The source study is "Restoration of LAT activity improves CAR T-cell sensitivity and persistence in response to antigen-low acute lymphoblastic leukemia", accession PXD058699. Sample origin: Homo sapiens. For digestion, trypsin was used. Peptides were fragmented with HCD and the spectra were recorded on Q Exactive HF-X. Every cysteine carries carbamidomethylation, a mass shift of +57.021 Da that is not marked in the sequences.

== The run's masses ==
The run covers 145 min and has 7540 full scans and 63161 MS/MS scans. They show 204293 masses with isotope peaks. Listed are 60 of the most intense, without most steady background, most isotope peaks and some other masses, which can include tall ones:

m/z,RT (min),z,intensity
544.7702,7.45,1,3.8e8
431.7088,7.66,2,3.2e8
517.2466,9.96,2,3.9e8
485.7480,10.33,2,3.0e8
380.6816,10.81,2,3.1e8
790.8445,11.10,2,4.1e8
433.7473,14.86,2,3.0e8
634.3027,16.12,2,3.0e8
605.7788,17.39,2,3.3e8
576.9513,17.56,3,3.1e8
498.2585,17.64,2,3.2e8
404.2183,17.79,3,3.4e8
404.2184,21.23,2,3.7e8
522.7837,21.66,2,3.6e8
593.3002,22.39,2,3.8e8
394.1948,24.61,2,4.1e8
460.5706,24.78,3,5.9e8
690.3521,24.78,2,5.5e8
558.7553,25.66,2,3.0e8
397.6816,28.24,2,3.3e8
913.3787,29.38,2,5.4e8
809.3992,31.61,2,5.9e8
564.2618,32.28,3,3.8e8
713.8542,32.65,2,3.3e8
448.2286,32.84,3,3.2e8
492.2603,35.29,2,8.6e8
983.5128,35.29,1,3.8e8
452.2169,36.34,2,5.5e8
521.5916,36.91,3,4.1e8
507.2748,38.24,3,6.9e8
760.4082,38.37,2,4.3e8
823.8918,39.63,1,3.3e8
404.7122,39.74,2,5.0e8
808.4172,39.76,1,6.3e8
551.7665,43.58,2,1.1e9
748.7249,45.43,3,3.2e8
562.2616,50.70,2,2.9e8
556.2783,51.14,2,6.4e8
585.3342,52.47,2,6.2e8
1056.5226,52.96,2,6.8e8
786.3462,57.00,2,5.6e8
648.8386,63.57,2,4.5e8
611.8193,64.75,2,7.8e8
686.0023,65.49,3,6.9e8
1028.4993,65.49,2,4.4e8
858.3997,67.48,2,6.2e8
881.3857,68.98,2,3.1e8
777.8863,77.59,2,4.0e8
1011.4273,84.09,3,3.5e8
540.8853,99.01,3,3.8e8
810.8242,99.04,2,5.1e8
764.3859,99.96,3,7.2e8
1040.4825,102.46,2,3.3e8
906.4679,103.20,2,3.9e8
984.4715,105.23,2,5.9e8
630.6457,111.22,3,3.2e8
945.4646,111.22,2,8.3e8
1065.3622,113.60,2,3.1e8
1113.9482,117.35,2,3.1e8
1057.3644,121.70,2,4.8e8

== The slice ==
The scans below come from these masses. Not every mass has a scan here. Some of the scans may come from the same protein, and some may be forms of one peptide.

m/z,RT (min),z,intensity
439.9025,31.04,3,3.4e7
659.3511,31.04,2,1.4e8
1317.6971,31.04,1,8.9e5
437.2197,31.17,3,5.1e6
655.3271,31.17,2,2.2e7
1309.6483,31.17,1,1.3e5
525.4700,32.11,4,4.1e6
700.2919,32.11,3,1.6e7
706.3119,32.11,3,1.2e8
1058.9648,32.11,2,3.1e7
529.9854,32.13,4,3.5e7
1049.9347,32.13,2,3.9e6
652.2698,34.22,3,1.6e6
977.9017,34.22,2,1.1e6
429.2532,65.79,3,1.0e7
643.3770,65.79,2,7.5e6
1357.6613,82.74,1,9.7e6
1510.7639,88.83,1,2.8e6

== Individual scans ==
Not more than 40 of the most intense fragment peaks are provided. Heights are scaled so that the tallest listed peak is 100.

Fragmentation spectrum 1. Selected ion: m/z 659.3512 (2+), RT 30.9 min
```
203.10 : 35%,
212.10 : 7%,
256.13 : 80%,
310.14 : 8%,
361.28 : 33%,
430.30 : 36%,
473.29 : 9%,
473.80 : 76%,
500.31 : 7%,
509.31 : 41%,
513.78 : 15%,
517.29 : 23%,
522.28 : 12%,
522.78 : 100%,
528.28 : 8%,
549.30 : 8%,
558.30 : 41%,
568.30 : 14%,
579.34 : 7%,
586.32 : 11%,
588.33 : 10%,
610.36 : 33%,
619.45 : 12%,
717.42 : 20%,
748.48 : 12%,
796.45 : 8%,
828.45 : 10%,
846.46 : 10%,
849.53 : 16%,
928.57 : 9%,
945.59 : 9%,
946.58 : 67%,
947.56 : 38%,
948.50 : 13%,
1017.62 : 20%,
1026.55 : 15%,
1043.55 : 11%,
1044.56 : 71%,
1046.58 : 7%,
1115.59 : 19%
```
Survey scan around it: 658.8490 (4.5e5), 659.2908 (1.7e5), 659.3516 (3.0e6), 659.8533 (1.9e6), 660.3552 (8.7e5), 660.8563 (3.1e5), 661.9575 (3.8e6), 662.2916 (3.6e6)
Interpreted peaks: y3 +PLK(+4) 361.28 | y4 +S(ph) 528.28 | y6 +GK(+4) 717.42 | y7 +E 846.46 | y9 +PT 1044.56 | y9++ 522.78 | y10 +A 1115.59 | y10++ 558.30 | b2 +TT 203.10 | y4-H3PO4 430.30 | y7-H3PO4 748.48 | y7-H2O 828.45 | y8-H3PO4 849.53 | y9-H3PO4 946.58 | y9-H2O 1026.55 | y9-H3PO4++ 473.80 | y9-H2O++ 513.78 | y10-H3PO4 1017.62 | y10-H3PO4++ 509.31 | y10-H2O++ 549.30 | b3-H2O 256.13 | prec-H3PO4++ 610.36 | internal-PTEGK(+4) 517.29
Potential peptides:
  TTAPTEGK(+4)S(ph)PLK(+4) | 99%

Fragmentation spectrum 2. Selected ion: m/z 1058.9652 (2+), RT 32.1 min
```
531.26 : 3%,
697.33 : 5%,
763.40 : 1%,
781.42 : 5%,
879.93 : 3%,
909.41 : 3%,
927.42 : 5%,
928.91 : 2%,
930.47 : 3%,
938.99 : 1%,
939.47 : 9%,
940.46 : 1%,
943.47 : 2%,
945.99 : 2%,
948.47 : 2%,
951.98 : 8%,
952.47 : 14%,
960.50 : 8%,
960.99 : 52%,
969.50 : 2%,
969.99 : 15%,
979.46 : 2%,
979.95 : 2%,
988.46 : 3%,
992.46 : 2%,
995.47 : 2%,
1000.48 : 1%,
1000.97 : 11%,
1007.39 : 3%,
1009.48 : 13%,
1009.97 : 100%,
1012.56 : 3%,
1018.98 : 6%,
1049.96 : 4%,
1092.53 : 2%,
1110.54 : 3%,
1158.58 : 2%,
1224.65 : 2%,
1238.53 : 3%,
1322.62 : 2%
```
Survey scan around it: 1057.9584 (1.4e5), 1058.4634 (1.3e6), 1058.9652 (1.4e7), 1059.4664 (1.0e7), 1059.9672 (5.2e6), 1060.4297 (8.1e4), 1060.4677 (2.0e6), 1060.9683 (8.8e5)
Interpreted peaks: y7 781.42 | y9 +R(+6)S(ph) 1110.54 | y11 +PD 1322.62 | b4 531.26 | b8 1007.39 | y7-H2O 763.40 | y9-H3PO4 1012.56 | y9-H2O 1092.53 | y11-H3PO4 1224.65 | y16-H3PO4++ 928.91 | b6-H3PO4 697.33 | b8-H3PO4 909.41 | b10-H3PO4 1238.53 | prec-H3PO4++ 1009.97 | prec-H2O++ 1049.96
Potential peptides:
  R(+6)HCAPS(ph)PDR(+6)S(ph)PELSSSR(+6) | 85%
  something unlisted | 15%

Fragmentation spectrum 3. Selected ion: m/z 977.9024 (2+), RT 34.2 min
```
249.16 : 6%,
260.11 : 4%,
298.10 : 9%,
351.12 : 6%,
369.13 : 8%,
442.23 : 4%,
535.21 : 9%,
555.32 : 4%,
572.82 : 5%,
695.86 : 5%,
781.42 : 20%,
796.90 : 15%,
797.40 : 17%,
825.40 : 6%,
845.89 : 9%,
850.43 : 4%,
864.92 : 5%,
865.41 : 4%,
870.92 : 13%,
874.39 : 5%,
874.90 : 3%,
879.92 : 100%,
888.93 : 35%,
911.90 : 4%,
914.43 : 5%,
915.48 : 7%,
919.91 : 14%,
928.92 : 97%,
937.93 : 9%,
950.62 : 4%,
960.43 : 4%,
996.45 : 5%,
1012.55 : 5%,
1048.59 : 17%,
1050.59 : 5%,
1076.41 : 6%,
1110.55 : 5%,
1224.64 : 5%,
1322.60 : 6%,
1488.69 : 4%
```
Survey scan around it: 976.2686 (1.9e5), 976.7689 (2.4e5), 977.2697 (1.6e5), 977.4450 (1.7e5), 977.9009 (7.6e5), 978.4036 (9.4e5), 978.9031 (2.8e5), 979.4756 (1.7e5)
Relative to scan 2, the neutral mass is about 162.13 Da lighter. Recurring here: scan 2's y7, y9 and y11. Moved by the same mass: that scan's b4 to 369.13 (b3 here).
Interpreted peaks: y4 442.23 | y5 +L 555.32 | y7 +PE 781.42 | y9 +R(+6)S(ph) 1110.55 | y11 +PD 1322.60 | b2 +HC 298.10 | b3 +A 369.13 | y8-H3PO4 850.43 | y9-H3PO4 1012.55 | y11-H3PO4 1224.64 | y13-H3PO4 1488.69 | b3-H2O 351.12 | b5-H3PO4 535.21 | b9-H3PO4 1076.41 | prec-H3PO4++ 928.92
Potential peptides:
  HCAPS(ph)PDR(+6)S(ph)PELSSSR(+6) | 99%

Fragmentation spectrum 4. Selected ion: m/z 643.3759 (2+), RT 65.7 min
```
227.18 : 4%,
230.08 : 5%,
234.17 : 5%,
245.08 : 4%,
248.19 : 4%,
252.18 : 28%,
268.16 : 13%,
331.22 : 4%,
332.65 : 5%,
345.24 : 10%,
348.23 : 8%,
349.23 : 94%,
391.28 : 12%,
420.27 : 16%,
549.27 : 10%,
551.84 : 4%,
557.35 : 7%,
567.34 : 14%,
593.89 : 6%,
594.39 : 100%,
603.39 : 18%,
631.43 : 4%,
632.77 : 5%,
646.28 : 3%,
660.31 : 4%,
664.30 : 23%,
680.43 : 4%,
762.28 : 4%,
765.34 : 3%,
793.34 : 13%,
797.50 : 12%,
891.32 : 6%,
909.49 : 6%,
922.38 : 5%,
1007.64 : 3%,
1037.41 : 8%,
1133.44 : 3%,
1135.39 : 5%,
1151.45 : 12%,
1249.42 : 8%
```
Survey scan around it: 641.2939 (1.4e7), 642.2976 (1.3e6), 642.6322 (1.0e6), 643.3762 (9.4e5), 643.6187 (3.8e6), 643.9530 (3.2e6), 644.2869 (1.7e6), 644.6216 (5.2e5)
Interpreted peaks: y3 +PIR(+6) 391.28 | b2 +LL 227.18 | b5 +LER(+6) 631.43 | y5-H3PO4 557.35 | b7-H3PO4 797.50 | b9-H3PO4 1007.64 | prec-H3PO4++ 594.39
Potential peptides:
  LLLER(+6)PS(ph)PIR(+6) | 80%
  something unlisted | 20%

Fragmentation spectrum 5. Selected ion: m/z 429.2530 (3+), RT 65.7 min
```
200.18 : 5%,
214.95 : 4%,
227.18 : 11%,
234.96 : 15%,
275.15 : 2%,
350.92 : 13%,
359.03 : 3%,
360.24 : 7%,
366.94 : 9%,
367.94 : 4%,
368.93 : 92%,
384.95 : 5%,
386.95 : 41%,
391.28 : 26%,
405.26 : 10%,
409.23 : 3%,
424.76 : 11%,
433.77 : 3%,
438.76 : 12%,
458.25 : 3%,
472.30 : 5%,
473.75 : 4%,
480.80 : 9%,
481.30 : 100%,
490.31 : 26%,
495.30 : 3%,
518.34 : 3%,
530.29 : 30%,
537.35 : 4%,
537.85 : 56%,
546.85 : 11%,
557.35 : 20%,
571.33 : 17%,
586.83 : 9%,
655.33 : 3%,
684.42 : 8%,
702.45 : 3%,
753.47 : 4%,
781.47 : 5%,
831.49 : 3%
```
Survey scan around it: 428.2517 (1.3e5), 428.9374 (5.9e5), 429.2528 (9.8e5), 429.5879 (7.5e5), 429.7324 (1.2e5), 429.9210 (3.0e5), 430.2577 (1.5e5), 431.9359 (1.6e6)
Interpreted peaks: y3 +PIR(+6) 391.28 | y5 +PS(ph) 655.33 | y6++ +R(+6) 409.23 | y7++ +E 473.75 | y8++ +L 530.29 | y9++ +L 586.83 | b2 +LL 227.18 | y5-H3PO4 557.35 | y6-H3PO4++ 360.24 | y7-H3PO4++ 424.76 | y8-H3PO4++ 481.30 | y9-H3PO4++ 537.85 | internal-LER(+6) 405.26 | internal-LLER(+6) 518.34
Potential peptides:
  LLLER(+6)PS(ph)PIR(+6) | 99%

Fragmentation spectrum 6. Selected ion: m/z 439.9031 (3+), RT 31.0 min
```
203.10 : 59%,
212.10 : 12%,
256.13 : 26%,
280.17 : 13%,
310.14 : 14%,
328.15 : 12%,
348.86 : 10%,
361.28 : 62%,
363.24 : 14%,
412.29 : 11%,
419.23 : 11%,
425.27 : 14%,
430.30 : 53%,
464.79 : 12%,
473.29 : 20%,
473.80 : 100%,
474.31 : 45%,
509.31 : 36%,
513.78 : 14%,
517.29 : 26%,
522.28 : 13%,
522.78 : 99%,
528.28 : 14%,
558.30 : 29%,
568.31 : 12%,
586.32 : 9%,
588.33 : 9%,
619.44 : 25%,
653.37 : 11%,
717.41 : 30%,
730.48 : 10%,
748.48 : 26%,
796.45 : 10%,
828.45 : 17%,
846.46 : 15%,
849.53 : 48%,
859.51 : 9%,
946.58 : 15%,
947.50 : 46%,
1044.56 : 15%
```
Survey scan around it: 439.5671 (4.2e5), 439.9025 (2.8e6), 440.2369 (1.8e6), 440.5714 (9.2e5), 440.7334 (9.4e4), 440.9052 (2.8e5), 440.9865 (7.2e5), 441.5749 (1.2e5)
Same neutral mass as scan 1, at another charge and at about the same time. The peaks in common include scan 1's b2, y3, y4, y6, y7, y9, y9++ and y10++.
Interpreted peaks: y3 +PLK(+4) 361.28 | y4 +S(ph) 528.28 | y6 +GK(+4) 717.41 | y7 +E 846.46 | y8 +T 947.50 | y9 +P 1044.56 | y9++ 522.78 | y9+++ 348.86 | y10++ +A 558.30 | b2 +TT 203.10 | y4-H3PO4 430.30 | y6-H3PO4 619.44 | y7-H3PO4 748.48 | y7-H2O 828.45 | y8-H3PO4 849.53 | y8-H3PO4++ 425.27 | y9-H3PO4 946.58 | y9-H3PO4++ 473.80 | y9-H2O++ 513.78 | y10-H3PO4++ 509.31 | b3-H2O 256.13 | internal-PTE-H2O 310.14 | internal-PTE 328.15 | internal-PTEGK(+4) 517.29
Potential peptides:
  TTAPTEGK(+4)S(ph)PLK(+4) | 99%

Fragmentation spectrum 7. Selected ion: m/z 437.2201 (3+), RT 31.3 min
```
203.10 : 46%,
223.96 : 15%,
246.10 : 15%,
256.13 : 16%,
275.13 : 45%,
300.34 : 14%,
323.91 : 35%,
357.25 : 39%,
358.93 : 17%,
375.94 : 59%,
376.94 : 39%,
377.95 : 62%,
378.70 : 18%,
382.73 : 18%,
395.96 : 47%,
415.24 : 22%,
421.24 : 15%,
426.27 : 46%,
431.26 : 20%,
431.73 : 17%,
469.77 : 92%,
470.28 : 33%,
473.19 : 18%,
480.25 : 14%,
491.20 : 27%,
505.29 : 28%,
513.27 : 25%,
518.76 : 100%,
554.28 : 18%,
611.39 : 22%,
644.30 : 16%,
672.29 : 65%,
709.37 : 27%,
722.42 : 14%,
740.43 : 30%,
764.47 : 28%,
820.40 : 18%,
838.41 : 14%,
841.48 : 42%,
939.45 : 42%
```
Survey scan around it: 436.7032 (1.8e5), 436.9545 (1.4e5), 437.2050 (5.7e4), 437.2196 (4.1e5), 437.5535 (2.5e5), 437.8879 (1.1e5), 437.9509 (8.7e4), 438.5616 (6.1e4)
Relative to scan 6, this peptide measures about 8.05 Da lighter. Shared peaks include that scan's b2. Shifted by that mass, divided by the ion's charge: scan 6's y6 to 709.37, y7 to 838.41, y8 to 939.45, y9++ to 518.76, y10++ to 554.28.
Interpreted peaks: y3 +PLK 357.25 | y6 +GKS(ph) 709.37 | y7 +E 838.41 | y8 +T 939.45 | y9++ +P 518.76 | y10++ +A 554.28 | b2 +TT 203.10 | y4-H3PO4 426.27 | y6-H3PO4 611.39 | y7-H3PO4 740.43 | y7-H2O 820.40 | y8-H3PO4 841.48 | y8-H3PO4++ 421.24 | y9-H3PO4++ 469.77 | y10-H3PO4++ 505.29 | b3-H2O 256.13 | internal-PTEGK 513.27
Potential peptides:
  TTAPTEGKS(ph)PLK | 99%

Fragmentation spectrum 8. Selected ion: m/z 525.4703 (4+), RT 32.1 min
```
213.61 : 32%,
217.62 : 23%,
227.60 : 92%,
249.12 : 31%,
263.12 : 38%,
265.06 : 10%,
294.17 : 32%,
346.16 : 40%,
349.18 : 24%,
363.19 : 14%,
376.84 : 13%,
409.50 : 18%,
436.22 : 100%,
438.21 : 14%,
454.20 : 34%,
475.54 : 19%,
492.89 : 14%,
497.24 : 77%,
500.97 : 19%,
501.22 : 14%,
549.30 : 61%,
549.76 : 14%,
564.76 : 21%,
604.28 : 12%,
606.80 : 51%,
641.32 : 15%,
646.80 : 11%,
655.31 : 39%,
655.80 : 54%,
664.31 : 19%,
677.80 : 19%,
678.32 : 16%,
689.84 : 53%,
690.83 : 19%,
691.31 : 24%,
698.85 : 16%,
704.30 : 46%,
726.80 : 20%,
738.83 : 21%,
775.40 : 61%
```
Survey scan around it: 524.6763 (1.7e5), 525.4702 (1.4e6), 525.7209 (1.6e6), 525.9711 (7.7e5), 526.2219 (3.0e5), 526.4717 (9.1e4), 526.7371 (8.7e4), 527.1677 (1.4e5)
Interpreted peaks: y3 +SSR 349.18 | y4 +S 436.22 | y5 +L 549.30 | y7 +PE 775.40 | y9++ +RS(ph) 549.76 | b2 +RH 294.17 | b3 +C 454.20 | b3++ 227.60 | b4++ +A 263.12 | y11-H3PO4++ 606.80 | y13-H3PO4++ 738.83 | b5-H2O 604.28 | b6-H3PO4 691.31 | b6-H3PO4++ 346.16 | b12-H3PO4++ 726.80 | prec-H3PO4++++ 500.97 | internal-PS(ph) 265.06 | prec-H3PO4++++ M+1 501.22
Potential peptides:
  RHCAPS(ph)PDRS(ph)PELSSSR | 99%

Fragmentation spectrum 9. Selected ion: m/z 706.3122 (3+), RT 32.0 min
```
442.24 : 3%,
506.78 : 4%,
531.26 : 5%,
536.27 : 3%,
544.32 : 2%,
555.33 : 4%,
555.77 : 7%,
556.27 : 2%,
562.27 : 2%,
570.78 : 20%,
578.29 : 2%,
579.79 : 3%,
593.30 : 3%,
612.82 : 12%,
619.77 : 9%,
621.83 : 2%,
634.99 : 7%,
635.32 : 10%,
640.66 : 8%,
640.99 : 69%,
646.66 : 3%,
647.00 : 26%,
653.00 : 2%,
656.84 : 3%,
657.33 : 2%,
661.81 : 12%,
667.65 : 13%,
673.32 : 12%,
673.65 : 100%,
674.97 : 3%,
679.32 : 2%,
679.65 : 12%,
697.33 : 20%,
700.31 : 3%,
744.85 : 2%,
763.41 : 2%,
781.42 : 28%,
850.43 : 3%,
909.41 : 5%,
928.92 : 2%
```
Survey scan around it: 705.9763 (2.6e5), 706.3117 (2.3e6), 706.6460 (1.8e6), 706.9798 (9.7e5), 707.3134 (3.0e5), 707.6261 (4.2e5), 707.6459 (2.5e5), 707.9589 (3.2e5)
Relative to scan 3, this peptide measures about 162.12 Da heavier. Shared peaks include scan 3's y4, y5 and y7. Shifted by that mass: scan 3's b3 to 531.26 (b4 here).
Interpreted peaks: y4 442.24 | y5 +L 555.33 | y7 +PE 781.42 | y9++ +R(+6)S(ph) 555.77 | y11++ +PD 661.81 | b4 531.26 | y7-H2O 763.41 | y8-H3PO4 850.43 | y9-H3PO4++ 506.78 | y11-H3PO4++ 612.82 | y13-H3PO4++ 744.85 | y16-H3PO4++ 928.92 | b6-H3PO4 697.33 | b8-H3PO4 909.41 | b9-H3PO4++ 536.27 | b10-H3PO4++ 619.77 | prec-H3PO4+++ 673.65 | prec-H2O+++ 700.31
Potential peptides:
  R(+6)HCAPS(ph)PDR(+6)S(ph)PELSSSR(+6) | 99%

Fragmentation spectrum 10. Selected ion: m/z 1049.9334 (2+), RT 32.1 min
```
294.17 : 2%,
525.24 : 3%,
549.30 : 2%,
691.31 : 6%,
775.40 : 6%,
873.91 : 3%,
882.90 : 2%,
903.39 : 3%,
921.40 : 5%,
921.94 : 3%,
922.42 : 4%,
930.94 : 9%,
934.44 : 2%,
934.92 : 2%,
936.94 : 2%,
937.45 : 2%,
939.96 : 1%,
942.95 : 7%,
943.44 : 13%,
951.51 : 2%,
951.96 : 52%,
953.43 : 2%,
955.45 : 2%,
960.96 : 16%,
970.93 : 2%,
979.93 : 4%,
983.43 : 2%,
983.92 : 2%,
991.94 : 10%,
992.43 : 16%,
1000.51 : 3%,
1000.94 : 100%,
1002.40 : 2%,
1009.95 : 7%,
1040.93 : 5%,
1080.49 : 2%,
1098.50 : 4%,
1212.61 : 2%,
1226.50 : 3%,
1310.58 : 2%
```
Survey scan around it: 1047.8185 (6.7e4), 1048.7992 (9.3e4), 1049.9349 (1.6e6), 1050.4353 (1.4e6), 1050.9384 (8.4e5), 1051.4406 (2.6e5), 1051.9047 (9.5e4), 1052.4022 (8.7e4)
The same neutral mass as scan 8, at another charge and at about the same time. The peaks in common include scan 8's b2, y5 and y7.
Interpreted peaks: y5 549.30 | y7 +PE 775.40 | y9 +RS(ph) 1098.50 | y11 +PD 1310.58 | b2 +RH 294.17 | b4 +CA 525.24 | y9-H3PO4 1000.51 | y9-H2O 1080.49 | y11-H3PO4 1212.61 | b6-H3PO4 691.31 | b8-H3PO4 903.39 | b10-H3PO4 1226.50 | prec-H3PO4++ 1000.94 | prec-H2O++ 1040.93
Potential peptides:
  RHCAPS(ph)PDRS(ph)PELSSSR | 90%

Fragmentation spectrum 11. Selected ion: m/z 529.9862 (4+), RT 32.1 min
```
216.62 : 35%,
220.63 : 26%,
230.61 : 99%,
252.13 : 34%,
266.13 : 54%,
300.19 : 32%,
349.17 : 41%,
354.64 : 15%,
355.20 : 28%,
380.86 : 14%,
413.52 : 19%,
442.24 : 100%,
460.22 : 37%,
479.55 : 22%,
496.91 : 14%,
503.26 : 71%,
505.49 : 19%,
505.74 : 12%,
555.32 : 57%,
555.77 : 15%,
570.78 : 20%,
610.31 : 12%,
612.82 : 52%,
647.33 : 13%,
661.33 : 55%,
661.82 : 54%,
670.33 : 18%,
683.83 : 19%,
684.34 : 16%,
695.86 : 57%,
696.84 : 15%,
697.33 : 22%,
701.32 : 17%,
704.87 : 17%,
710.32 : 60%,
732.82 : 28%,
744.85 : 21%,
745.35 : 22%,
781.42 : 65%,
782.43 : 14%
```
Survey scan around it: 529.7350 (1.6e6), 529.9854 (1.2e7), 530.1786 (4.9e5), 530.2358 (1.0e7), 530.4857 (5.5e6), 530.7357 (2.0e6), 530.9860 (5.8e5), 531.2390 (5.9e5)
Same neutral mass as scan 9, in a different charge state and at about the same time. The peaks in common include that scan's y4, y5, y7 and y9++.
Interpreted peaks: y3 +SSR(+6) 355.20 | y4 +S 442.24 | y5 +L 555.32 | y7 +PE 781.42 | y9++ +R(+6)S(ph) 555.77 | b2 +R(+6)H 300.19 | b3 +C 460.22 | b3++ 230.61 | b4++ +A 266.13 | y11-H3PO4++ 612.82 | y13-H3PO4++ 744.85 | b6-H3PO4 697.33 | b6-H3PO4++ 349.17 | b12-H3PO4++ 732.82 | prec-H3PO4++++ 505.49 | prec-H3PO4++++ M+1 505.74 | y13-H3PO4++ M+1 745.35
Potential peptides:
  R(+6)HCAPS(ph)PDR(+6)S(ph)PELSSSR(+6) | 99%

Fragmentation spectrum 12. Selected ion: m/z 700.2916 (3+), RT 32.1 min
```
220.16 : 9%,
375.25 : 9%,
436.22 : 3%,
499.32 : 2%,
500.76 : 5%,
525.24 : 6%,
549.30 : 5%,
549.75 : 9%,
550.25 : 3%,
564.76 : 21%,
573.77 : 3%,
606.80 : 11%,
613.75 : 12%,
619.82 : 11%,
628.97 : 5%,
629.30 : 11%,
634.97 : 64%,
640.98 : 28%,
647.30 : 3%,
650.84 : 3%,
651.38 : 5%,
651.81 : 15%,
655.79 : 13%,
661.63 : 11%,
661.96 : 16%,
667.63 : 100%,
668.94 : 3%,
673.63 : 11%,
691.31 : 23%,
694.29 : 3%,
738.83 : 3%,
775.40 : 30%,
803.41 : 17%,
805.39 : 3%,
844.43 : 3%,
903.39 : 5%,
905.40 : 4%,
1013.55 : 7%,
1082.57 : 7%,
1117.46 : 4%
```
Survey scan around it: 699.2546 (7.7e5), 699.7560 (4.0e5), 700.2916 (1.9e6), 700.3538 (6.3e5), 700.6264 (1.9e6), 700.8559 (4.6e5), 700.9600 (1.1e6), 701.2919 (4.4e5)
Same neutral mass as scan 10, in a different charge state and at about the same time. Recurring here: scan 10's b4, y5 and y7.
Interpreted peaks: y4 436.22 | y5 +L 549.30 | y7 +PE 775.40 | y9++ +RS(ph) 549.75 | y11++ +PD 655.79 | b4 525.24 | y9-H3PO4++ 500.76 | y11-H3PO4++ 606.80 | y13-H3PO4++ 738.83 | b6-H3PO4 691.31 | b8-H3PO4 903.39 | b10-H3PO4++ 613.75 | prec-H3PO4+++ 667.63 | prec-H2O+++ 694.29
Potential peptides:
  RHCAPS(ph)PDRS(ph)PELSSSR | 90%

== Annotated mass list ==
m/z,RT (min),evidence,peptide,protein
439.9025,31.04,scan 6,TTAPTEGK(+4)S(ph)PLK(+4),RBM15
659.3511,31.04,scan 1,TTAPTEGK(+4)S(ph)PLK(+4),RBM15
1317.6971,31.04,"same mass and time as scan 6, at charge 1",TTAPTEGK(+4)S(ph)PLK(+4),RBM15
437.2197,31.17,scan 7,TTAPTEGKS(ph)PLK,RBM15
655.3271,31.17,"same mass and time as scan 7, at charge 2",TTAPTEGKS(ph)PLK,RBM15
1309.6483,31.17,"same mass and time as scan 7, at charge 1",TTAPTEGKS(ph)PLK,RBM15
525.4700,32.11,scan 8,RHCAPS(ph)PDRS(ph)PELSSSR,RBM15
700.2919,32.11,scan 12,RHCAPS(ph)PDRS(ph)PELSSSR,RBM15
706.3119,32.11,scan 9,R(+6)HCAPS(ph)PDR(+6)S(ph)PELSSSR(+6),RBM15
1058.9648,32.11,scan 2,R(+6)HCAPS(ph)PDR(+6)S(ph)PELSSSR(+6),RBM15
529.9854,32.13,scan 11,R(+6)HCAPS(ph)PDR(+6)S(ph)PELSSSR(+6),RBM15
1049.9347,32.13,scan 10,RHCAPS(ph)PDRS(ph)PELSSSR,RBM15
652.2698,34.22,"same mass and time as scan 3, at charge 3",HCAPS(ph)PDR(+6)S(ph)PELSSSR(+6),RBM15
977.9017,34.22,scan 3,HCAPS(ph)PDR(+6)S(ph)PELSSSR(+6),RBM15
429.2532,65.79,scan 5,LLLER(+6)PS(ph)PIR(+6),RBM15
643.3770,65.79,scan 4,LLLER(+6)PS(ph)PIR(+6) (uncertain),"RBM15, if the peptide is right"
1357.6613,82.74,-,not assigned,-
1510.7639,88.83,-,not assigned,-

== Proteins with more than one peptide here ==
- Scans 1, 2, 3, 5, 6, 7, 8, 9, 10, 11 and 12: 4 peptides of RNA-binding protein 15 (RBM15, Q96T37). These scans cover residues 665-681, 694-703 and 733-744 of its 977 residues. Scan 4 may belong here too.